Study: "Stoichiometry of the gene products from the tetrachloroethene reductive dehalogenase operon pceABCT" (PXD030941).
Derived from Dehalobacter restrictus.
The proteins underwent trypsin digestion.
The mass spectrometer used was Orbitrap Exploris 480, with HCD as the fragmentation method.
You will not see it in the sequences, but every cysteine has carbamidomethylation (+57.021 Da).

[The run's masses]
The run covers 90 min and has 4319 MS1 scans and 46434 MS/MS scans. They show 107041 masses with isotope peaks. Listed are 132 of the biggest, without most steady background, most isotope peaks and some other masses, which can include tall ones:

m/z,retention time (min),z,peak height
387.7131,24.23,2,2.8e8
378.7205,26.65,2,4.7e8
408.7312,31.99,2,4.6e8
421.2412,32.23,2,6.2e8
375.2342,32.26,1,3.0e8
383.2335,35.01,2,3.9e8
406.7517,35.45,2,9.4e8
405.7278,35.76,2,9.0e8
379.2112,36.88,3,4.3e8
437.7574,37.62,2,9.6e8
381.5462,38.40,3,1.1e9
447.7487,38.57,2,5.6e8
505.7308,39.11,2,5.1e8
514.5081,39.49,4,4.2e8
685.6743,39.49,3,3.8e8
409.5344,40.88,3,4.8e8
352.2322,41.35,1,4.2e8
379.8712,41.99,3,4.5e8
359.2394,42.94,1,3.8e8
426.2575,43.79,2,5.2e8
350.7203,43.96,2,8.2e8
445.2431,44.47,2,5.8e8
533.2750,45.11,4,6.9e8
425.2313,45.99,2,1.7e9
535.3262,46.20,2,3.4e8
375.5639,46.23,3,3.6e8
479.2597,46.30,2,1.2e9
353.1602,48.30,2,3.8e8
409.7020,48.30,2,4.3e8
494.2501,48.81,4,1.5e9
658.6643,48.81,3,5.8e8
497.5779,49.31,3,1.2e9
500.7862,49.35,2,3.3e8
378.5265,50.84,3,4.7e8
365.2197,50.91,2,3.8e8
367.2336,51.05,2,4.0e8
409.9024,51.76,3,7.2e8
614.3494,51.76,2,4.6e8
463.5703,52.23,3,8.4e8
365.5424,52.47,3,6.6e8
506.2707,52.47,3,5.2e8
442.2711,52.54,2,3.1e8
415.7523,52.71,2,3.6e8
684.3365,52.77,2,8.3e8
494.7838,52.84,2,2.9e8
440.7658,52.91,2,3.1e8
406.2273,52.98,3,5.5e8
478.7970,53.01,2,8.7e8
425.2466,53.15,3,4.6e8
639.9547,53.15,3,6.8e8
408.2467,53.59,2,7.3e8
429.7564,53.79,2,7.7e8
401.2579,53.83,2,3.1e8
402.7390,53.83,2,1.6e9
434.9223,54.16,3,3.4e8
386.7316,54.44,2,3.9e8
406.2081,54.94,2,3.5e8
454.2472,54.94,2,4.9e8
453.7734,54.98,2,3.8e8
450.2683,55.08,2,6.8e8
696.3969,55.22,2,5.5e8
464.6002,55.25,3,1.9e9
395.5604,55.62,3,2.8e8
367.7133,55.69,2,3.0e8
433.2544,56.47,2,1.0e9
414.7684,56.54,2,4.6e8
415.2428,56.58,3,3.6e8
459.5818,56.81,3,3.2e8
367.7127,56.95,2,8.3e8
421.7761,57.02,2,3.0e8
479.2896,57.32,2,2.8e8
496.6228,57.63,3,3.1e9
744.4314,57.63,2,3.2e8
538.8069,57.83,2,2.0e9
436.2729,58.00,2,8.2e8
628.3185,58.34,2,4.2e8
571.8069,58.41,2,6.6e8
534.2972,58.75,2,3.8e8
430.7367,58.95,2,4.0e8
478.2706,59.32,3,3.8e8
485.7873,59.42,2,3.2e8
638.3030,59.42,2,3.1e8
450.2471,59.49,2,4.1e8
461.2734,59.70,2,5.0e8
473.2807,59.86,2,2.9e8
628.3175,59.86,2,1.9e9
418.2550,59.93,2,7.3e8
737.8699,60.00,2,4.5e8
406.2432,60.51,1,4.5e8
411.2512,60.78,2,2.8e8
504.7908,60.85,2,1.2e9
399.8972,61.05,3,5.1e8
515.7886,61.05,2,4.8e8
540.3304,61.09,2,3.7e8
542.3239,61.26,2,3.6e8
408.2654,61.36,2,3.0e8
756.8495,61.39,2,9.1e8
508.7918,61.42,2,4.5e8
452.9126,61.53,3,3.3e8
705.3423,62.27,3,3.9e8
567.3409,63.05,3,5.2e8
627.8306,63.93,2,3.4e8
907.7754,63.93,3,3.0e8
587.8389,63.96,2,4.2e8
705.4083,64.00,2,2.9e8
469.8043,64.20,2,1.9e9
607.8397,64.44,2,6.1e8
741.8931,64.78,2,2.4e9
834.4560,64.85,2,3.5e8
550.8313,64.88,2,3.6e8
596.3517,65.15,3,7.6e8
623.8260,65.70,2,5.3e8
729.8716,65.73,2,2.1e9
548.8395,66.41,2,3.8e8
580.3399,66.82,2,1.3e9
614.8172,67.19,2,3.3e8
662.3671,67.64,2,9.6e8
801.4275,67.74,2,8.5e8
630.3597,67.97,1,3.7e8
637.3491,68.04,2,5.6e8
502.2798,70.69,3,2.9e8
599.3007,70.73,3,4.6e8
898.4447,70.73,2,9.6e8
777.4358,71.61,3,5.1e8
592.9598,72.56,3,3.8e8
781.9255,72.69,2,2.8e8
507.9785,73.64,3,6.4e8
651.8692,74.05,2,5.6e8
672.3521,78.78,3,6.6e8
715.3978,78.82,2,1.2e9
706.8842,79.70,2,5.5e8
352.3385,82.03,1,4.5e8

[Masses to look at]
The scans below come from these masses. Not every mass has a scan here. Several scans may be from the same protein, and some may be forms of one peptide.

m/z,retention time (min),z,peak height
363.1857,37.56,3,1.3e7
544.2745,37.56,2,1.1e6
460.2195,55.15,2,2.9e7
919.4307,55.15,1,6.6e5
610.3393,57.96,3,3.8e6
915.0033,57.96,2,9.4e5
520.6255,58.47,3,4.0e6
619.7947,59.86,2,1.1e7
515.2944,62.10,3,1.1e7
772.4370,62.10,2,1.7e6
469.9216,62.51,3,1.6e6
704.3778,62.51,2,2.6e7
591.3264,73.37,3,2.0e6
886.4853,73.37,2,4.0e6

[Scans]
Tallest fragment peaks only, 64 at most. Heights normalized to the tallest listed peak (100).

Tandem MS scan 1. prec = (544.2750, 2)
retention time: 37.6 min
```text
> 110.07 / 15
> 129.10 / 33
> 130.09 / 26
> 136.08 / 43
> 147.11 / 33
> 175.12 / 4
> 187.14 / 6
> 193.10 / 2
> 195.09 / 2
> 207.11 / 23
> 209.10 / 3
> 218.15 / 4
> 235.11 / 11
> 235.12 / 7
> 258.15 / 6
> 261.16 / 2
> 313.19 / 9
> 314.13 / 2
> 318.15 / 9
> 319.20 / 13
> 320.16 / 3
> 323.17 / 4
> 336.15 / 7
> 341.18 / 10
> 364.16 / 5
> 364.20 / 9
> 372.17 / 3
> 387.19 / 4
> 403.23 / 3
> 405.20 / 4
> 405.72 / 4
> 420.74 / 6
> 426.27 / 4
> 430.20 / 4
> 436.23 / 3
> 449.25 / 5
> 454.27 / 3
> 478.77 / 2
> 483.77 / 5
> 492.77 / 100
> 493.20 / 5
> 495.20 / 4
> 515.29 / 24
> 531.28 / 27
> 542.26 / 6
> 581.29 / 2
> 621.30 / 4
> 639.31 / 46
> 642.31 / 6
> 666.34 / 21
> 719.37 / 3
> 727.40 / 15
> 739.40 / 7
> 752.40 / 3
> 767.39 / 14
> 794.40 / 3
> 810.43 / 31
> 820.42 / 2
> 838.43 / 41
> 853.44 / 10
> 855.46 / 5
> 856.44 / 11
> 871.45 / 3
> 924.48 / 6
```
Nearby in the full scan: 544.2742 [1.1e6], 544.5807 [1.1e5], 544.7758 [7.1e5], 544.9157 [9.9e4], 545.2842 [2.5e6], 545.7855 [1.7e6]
Matched peaks: 147.11 is y1 | 405.20 is y3 | 542.26 is y4 | 639.31 is y5 | 320.16 is y5++ | 752.40 is y6 | 853.44 is y7 | 924.48 is y8 | 235.11 is b2 | 336.15 is b3 | 129.10 is y1-H2O | 130.09 is y1-NH3 | 258.15 is y2-H2O | 387.19 is y3-H2O | 621.30 is y5-H2O | 318.15 is b3-H2O | 207.11 is a2 | 364.16 is internal PHE | 493.20 is internal PHEE | 110.07 is Imm-H | 136.08 is Imm-Y
Match: YATIPHEEK
Certainty: 0.99
Other candidates: nothing close

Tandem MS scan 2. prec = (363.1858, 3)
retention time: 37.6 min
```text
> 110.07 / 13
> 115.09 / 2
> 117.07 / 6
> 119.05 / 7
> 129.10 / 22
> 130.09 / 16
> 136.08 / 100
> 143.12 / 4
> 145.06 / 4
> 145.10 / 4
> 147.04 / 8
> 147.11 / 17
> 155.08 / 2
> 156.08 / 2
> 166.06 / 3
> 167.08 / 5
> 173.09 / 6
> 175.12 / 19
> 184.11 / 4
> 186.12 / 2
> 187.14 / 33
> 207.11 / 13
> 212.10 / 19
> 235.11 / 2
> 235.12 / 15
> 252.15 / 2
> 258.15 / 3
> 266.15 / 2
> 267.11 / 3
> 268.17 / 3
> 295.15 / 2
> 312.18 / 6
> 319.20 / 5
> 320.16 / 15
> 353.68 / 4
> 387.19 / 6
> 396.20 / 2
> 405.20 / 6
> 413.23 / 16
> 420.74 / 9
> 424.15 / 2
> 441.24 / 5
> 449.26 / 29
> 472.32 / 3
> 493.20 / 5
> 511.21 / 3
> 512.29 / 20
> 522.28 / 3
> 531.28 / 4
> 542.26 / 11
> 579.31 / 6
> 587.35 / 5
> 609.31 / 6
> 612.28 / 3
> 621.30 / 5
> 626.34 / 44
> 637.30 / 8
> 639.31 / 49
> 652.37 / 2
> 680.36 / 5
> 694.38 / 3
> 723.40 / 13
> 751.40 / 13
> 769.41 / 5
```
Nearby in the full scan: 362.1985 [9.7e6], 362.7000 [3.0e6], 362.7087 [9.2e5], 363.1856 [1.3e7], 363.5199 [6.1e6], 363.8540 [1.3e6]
Same neutral mass as scan 1, at another charge and at about the same time. Recurring here: that scan's b2, y1, y3, y4, y5 and y5++.
Matched peaks: 147.11 is y1 | 405.20 is y3 | 542.26 is y4 | 639.31 is y5 | 320.16 is y5++ | 235.11 is b2 | 129.10 is y1-H2O | 130.09 is y1-NH3 | 258.15 is y2-H2O | 387.19 is y3-H2O | 621.30 is y5-H2O | 207.11 is a2 | 493.20 is internal PHEE | 110.07 is Imm-H | 136.08 is Imm-Y
Match: YATIPHEEK
Certainty: 0.99
Other candidates: nothing close

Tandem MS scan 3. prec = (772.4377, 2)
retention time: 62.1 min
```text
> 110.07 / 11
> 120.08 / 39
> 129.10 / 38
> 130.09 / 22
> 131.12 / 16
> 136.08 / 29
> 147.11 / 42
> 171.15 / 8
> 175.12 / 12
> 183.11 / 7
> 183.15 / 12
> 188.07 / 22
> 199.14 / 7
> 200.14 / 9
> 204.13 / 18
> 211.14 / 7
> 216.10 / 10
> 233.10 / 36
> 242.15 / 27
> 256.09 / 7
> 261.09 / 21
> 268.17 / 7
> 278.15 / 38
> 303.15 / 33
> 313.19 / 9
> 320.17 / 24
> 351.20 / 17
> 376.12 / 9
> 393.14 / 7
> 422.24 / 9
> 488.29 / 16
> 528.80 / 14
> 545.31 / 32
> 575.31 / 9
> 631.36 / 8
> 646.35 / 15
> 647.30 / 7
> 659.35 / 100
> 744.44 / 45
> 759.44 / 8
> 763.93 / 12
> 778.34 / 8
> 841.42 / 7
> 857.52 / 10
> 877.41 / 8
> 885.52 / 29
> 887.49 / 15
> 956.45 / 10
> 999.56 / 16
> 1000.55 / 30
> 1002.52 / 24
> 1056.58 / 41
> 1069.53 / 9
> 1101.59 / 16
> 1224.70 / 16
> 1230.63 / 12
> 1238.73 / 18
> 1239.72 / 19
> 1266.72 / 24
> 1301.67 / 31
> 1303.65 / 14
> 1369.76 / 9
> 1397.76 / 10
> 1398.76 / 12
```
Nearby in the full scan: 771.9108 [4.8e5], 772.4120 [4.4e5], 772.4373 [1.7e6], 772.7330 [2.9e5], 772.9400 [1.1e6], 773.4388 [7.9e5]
Matched peaks: 147.11 is y1 | 278.15 is y2 | 488.29 is y4 | 545.31 is y5 | 1224.70 is y11 | 320.17 is b2 | 659.35 is b5 | 885.52 is b7 | 999.56 is b8 | 1056.58 is b9 | 528.80 is b9++ | 1266.72 is b11 | 1397.76 is b12 | 129.10 is y1-H2O | 130.09 is y1-NH3 | 303.15 is b2-NH3 | 631.36 is a5 | 857.52 is a7 | 1238.73 is a11 | 1369.76 is a12 | 763.93 is parent-NH3++ | 183.15 is internal PL-CO | 211.14 is internal PL | 268.17 is internal GPL | 136.08 is Imm-Y | 1239.72 is a11 13C | 1398.76 is b12 13C
Match: YRPLEIINGPLMK
Certainty: 0.99
Other candidates: nothing close
Further peaks fit a co-eluting peptide: LQAEVDQLAGELTR, 2+, precursor 771.91. Ions: 175.12 is y1 | 242.15 is b2 | 313.19 is b3 | 575.31 is y5 | 646.35 is y6 | 759.44 is y7 | 887.49 is y8 | 1002.52 is y9 | 1101.59 is y10 | 1230.63 is y11 | 1301.67 is y12

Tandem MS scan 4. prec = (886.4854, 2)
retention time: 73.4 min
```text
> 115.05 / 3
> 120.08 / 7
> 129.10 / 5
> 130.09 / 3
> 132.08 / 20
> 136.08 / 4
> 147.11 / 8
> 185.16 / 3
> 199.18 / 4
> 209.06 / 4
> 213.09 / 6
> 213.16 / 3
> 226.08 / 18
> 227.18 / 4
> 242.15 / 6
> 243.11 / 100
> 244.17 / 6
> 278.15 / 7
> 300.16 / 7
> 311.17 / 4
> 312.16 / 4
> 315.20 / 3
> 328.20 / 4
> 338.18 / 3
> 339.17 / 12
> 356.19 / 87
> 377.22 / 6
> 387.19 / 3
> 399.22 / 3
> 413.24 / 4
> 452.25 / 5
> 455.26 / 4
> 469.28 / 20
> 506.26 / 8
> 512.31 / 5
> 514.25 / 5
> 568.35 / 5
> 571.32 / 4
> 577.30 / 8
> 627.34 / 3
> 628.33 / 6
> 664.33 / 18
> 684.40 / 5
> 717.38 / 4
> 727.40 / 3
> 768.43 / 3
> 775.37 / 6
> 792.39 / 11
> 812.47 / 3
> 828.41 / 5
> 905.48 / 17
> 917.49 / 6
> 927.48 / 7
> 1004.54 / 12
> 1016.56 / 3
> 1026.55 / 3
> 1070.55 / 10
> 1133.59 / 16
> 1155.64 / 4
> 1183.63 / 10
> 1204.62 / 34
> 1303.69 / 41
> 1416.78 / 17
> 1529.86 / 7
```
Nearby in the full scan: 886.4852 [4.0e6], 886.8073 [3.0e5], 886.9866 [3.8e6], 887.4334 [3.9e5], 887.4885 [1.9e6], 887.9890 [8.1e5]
Matched peaks: 147.11 is y1 | 278.15 is y2 | 377.22 is y3 | 506.26 is y4 | 577.30 is y5 | 664.33 is y6 | 792.39 is y7 | 905.48 is y8 | 1004.54 is y9 | 1133.59 is y10 | 1204.62 is y11 | 1303.69 is y12 | 1416.78 is y13 | 1529.86 is y14 | 243.11 is b2 | 356.19 is b3 | 469.28 is b4 | 568.35 is b5 | 768.43 is b7 | 129.10 is y1-H2O | 130.09 is y1-NH3 | 775.37 is y7-NH3 | 226.08 is b2-NH3 | 338.18 is b3-H2O | 339.17 is b3-NH3 | 452.25 is b4-NH3 | 328.20 is a3 | 185.16 is internal IV-CO | 199.18 is internal LI-CO | 213.16 is internal IV | 227.18 is internal LI | 242.15 is internal QL | 300.16 is internal VAE | 387.19 is internal SAEV | 399.22 is internal VAEV | 413.24 is internal IVAE
Match: NQLIVAEVLQSAEVMK
Certainty: 0.99
Other candidates: nothing close

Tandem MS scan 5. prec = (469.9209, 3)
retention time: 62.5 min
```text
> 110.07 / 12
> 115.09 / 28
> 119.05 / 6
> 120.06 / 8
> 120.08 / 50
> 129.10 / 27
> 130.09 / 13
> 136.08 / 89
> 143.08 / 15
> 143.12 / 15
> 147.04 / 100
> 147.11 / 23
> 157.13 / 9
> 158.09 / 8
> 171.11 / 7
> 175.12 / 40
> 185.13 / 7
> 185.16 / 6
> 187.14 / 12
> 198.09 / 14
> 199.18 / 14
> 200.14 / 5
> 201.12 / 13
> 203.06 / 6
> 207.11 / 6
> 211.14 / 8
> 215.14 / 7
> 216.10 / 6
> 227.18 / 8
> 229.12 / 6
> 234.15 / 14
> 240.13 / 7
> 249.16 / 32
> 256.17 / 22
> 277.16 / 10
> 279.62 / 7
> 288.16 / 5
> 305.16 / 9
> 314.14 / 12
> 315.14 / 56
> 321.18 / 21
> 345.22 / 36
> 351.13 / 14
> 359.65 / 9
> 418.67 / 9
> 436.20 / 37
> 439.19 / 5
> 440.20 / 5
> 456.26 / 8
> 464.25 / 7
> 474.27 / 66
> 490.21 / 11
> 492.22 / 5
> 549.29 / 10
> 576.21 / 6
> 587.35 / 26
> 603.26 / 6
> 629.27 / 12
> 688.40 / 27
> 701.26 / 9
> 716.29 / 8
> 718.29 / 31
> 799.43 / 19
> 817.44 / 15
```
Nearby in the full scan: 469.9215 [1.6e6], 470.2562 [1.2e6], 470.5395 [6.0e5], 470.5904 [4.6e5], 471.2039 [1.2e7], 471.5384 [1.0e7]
Matched peaks: 175.12 is y1 | 345.22 is y3 | 474.27 is y4 | 587.35 is y5 | 688.40 is y6 | 817.44 is y7 | 277.16 is b2 | 158.09 is y1-NH3 | 456.26 is y4-H2O | 799.43 is y7-H2O | 249.16 is a2 | 464.25 is parent-NH3+++ | 198.09 is internal GSA-H2O | 216.10 is internal GSA | 136.08 is Imm-Y
Match: YLGSAVETIEGLR
Certainty: 0.99
Other candidates: nothing close

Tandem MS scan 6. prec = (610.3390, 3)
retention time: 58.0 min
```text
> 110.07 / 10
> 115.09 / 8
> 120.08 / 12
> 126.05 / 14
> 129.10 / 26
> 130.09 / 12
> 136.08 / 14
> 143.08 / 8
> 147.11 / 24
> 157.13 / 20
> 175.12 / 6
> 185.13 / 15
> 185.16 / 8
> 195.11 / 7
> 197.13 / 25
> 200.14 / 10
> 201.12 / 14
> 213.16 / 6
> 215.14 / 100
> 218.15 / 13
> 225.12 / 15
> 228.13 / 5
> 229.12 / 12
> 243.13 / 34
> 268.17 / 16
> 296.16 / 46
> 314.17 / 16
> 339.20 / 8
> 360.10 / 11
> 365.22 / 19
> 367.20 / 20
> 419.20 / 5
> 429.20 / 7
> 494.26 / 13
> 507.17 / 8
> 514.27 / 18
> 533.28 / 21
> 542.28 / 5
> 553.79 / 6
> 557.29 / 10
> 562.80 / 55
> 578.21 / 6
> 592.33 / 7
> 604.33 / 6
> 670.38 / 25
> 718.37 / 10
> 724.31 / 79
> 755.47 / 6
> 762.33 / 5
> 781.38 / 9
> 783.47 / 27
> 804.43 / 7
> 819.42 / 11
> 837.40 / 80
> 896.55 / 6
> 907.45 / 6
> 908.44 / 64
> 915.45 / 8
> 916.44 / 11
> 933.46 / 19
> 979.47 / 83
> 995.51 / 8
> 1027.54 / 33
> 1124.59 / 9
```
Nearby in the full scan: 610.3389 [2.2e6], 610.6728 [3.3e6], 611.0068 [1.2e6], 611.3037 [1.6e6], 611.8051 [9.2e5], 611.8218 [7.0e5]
Matched peaks: 147.11 is y1 | 604.33 is y5 | 718.37 is y6 | 819.42 is y7 | 933.46 is y8 | 557.29 is b5 | 670.38 is b6 | 783.47 is b7 | 896.55 is b8 | 129.10 is y1-H2O | 130.09 is y1-NH3 | 915.45 is y8-H2O | 916.44 is y8-NH3 | 755.47 is a7
Match: KLAEDLLLNTNDQTLK
Certainty: 0.90
Other candidates: nothing close
Further peaks fit a co-eluting peptide: ELAALDDEFAK, 2+, precursor 611.30. Ions: 218.15 is y2 | 243.13 is b2 | 314.17 is b3 | 365.22 is y3 | 494.26 is y4 | 724.31 is y6 | 837.40 is y7 | 908.44 is y8 | 979.47 is y9

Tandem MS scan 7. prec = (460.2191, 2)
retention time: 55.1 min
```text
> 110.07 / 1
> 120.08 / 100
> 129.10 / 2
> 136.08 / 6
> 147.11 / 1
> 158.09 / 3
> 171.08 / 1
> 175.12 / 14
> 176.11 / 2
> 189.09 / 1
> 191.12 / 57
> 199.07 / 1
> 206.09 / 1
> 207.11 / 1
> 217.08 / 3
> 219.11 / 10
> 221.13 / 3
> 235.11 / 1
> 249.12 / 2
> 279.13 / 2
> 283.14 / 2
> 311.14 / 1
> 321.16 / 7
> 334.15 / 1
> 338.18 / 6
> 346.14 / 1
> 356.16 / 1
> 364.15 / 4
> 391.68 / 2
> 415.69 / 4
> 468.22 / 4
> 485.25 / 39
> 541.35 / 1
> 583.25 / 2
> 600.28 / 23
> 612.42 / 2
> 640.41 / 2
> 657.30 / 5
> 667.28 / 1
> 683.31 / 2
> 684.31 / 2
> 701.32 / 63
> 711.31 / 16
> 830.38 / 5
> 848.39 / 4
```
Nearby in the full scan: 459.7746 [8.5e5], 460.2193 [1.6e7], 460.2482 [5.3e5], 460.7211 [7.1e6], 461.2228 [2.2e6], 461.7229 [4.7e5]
Matched peaks: 175.12 is y1 | 338.18 is y2 | 485.25 is y3 | 600.28 is y4 | 701.32 is y5 | 848.39 is y6 | 219.11 is b2 | 158.09 is y1-NH3 | 321.16 is y2-NH3 | 468.22 is y3-NH3 | 583.25 is y4-NH3 | 683.31 is y5-H2O | 684.31 is y5-NH3 | 830.38 is y6-H2O | 415.69 is y6-H2O++ | 191.12 is a2 | 189.09 is internal TD-CO | 199.07 is internal TD-H2O | 217.08 is internal TD | 221.13 is internal FT-CO | 249.12 is internal FT | 283.14 is internal FY-CO | 311.14 is internal FY | 346.14 is internal FTD-H2O | 364.15 is internal FTD | 120.08 is Imm-F | 136.08 is Imm-Y
Match: AFTDFYR
Certainty: 0.99
Other candidates: nothing close

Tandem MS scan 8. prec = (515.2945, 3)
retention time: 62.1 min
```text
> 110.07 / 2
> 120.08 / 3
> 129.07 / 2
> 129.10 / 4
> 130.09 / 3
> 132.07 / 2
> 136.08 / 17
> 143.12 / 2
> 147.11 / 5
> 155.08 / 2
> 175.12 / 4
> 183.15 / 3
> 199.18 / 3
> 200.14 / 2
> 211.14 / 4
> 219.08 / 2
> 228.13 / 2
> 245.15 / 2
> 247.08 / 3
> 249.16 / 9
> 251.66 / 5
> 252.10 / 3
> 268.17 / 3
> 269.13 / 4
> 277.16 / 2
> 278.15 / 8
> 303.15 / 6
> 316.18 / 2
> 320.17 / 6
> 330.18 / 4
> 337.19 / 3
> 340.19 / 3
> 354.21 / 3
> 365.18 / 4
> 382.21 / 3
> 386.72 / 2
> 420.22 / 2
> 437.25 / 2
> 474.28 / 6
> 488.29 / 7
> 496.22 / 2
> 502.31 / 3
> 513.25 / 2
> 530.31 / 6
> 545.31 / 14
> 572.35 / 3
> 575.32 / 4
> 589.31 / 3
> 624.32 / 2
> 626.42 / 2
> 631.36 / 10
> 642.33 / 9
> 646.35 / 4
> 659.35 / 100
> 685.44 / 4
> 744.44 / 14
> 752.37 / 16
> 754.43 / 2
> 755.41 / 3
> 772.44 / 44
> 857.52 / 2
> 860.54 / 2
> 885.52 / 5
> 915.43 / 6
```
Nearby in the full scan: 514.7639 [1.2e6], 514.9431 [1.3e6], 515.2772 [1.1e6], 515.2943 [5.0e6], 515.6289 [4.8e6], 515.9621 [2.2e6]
Same neutral mass as scan 3, in a different charge state and at about the same time. The peaks in common include that scan's b2, b5, b7, y1, y2, y4 and y5.
Matched peaks: 147.11 is y1 | 278.15 is y2 | 488.29 is y4 | 545.31 is y5 | 320.17 is b2 | 530.31 is b4 | 659.35 is b5 | 330.18 is b5++ | 772.44 is b6 | 386.72 is b6++ | 885.52 is b7 | 129.10 is y1-H2O | 130.09 is y1-NH3 | 303.15 is b2-NH3 | 642.33 is b5-NH3 | 754.43 is b6-H2O | 755.41 is b6-NH3 | 502.31 is a4 | 631.36 is a5 | 744.44 is a6 | 857.52 is a7 | 155.08 is internal GP | 183.15 is internal PL-CO | 200.14 is internal IN-CO | 211.14 is internal PL | 228.13 is internal IN | 268.17 is internal GPL | 269.13 is internal NGP | 340.19 is internal PLE | 382.21 is internal INGP | 136.08 is Imm-Y
Match: YRPLEIINGPLMK
Certainty: 0.99
Other candidates: nothing close

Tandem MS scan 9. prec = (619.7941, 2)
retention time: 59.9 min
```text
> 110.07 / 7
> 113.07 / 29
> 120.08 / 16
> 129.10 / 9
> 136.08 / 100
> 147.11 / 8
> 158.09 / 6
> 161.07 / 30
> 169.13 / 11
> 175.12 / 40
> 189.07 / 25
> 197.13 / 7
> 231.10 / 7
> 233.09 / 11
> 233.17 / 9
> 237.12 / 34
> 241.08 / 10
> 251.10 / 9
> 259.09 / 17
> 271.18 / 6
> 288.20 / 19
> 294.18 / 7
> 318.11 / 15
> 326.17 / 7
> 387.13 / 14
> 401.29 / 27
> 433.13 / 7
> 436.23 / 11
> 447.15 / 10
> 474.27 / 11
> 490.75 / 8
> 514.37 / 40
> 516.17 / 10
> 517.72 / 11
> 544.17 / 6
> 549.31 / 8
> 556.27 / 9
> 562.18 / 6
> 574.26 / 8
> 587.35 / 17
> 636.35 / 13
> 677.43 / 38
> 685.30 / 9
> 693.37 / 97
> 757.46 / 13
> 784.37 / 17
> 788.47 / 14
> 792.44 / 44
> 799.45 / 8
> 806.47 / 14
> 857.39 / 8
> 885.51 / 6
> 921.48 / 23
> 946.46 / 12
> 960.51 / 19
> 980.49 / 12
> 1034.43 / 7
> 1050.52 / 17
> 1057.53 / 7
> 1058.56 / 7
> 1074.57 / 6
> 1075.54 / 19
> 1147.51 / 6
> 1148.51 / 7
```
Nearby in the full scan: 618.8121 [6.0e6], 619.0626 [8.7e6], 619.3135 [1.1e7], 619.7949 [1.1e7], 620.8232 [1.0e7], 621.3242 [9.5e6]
Matched peaks: 175.12 is y1 | 436.23 is y3 | 549.31 is y4 | 636.35 is y5 | 693.37 is y6 | 792.44 is y7 | 921.48 is y8 | 1050.52 is y9 | 189.07 is b2 | 318.11 is b3 | 447.15 is b4 | 158.09 is y1-NH3 | 161.07 is a2 | 120.08 is Imm-F
Match: GMEEVGSLFNR
Certainty: 0.99
Other candidates: nothing close
Further peaks fit a co-eluting peptide: IHDTDHWEIPASGQGAGLIEVAR, 4+, precursor 618.81. Ions: 474.27 is y4 | 587.35 is y5 | 757.46 is y7 | 885.51 is y9 | 1034.43 is b8 | 1147.51 is b9

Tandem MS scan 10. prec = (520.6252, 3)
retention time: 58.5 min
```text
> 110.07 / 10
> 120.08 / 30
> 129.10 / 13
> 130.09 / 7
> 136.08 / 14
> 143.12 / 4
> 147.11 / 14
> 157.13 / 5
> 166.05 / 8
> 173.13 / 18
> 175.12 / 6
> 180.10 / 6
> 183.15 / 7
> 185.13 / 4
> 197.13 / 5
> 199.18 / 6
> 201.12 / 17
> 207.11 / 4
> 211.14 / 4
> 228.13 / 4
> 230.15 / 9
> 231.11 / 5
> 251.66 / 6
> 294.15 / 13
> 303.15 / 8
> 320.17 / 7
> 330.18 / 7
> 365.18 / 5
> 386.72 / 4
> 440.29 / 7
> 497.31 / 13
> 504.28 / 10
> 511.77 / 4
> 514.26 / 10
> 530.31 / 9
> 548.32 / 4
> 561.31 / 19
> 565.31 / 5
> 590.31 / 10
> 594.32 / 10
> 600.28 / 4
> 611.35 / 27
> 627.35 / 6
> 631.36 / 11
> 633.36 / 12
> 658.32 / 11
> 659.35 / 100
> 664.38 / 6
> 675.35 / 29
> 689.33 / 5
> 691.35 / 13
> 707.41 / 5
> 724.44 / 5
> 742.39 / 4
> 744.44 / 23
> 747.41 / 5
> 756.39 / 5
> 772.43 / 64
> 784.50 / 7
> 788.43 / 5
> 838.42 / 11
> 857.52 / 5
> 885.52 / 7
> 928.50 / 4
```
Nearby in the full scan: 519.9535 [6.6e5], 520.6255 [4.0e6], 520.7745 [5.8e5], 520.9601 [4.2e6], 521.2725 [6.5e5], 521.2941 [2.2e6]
Compared with scan 8, the neutral mass is about 15.99 Da heavier. The peaks in common include that scan's b2, b4, b5, b5++, b6, b6++, b7 and y1. Shifted by that mass: that scan's y2 to 294.15, y4 to 504.28, y5 to 561.31.
Matched peaks: 147.11 is y1 | 294.15 is y2 | 504.28 is y4 | 561.31 is y5 | 675.35 is y6 | 788.43 is y7 | 320.17 is b2 | 530.31 is b4 | 659.35 is b5 | 330.18 is b5++ | 772.43 is b6 | 386.72 is b6++ | 885.52 is b7 | 129.10 is y1-H2O | 130.09 is y1-NH3 | 230.15 is y2-CH4SO | 440.29 is y4-CH4SO | 497.31 is y5-CH4SO | 611.35 is y6-CH4SO | 658.32 is y6-NH3 | 724.44 is y7-CH4SO | 303.15 is b2-NH3 | 631.36 is a5 | 744.44 is a6 | 857.52 is a7 | 183.15 is internal PL-CO | 211.14 is internal PL | 228.13 is internal IN | 136.08 is Imm-Y
Match: YRPLEIINGPLM[Oxidation]K
Certainty: 0.99
Other candidates: nothing close

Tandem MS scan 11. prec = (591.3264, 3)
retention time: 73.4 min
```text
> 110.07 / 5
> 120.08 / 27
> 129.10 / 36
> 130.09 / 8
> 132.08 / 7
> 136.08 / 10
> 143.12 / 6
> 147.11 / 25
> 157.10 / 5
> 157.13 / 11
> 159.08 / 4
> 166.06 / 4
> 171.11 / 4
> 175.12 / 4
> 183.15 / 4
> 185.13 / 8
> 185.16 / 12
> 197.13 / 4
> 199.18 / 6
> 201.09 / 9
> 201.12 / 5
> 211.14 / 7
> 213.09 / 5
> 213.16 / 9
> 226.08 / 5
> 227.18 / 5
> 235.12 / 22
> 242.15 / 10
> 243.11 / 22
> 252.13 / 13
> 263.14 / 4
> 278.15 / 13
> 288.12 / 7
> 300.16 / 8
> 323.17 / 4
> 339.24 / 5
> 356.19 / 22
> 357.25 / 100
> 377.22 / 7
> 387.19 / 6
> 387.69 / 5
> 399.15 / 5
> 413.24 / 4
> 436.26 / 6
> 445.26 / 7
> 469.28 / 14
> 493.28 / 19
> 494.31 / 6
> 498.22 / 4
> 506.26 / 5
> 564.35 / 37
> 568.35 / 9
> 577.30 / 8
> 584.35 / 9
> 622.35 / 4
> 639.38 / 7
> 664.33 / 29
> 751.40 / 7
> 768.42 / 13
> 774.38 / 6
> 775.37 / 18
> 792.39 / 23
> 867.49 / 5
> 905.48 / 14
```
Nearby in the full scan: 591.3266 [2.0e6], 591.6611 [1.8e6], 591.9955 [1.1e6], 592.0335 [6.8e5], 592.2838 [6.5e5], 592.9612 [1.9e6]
The same neutral mass as scan 4, in a different charge state and at about the same time. The peaks in common include scan 4's y1, y2, y3, y4, y5, y6, y7 and y8.
Matched peaks: 147.11 is y1 | 278.15 is y2 | 377.22 is y3 | 506.26 is y4 | 577.30 is y5 | 664.33 is y6 | 792.39 is y7 | 905.48 is y8 | 243.11 is b2 | 356.19 is b3 | 469.28 is b4 | 568.35 is b5 | 639.38 is b6 | 768.42 is b7 | 867.49 is b8 | 129.10 is y1-H2O | 130.09 is y1-NH3 | 774.38 is y7-H2O | 775.37 is y7-NH3 | 387.69 is y7-H2O++ | 226.08 is b2-NH3 | 622.35 is b6-NH3 | 751.40 is b7-NH3 | 288.12 is internal SAE | 300.16 is internal VAE | 387.19 is internal SAEV | 413.24 is internal IVAE
Match: NQLIVAEVLQSAEVMK
Certainty: 0.99
Other candidates: nothing close

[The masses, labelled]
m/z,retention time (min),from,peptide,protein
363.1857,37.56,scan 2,YATIPHEEK,metH
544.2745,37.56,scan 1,YATIPHEEK,metH
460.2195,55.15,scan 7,AFTDFYR,metH
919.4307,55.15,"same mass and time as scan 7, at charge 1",AFTDFYR,metH
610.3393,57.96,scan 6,KLAEDLLLNTNDQTLK,metH
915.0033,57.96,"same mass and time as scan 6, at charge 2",KLAEDLLLNTNDQTLK,metH
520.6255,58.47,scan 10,YRPLEIINGPLM[Oxidation]K,metH
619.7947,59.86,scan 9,GMEEVGSLFNR,metH
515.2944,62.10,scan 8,YRPLEIINGPLMK,metH
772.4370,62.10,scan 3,YRPLEIINGPLMK,metH
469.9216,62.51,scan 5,YLGSAVETIEGLR,metH
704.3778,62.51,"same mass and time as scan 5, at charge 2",YLGSAVETIEGLR,metH
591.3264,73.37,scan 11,NQLIVAEVLQSAEVMK,metH
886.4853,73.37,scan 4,NQLIVAEVLQSAEVMK,metH

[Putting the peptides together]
- Scans 1, 2, 3, 4, 5, 6, 7, 8, 9, 10 and 11: 7 peptides of Methionine synthase (metH, A0A857DLU9). These scans cover residues 518-530, 586-617 and 659-698 of its 1176 residues.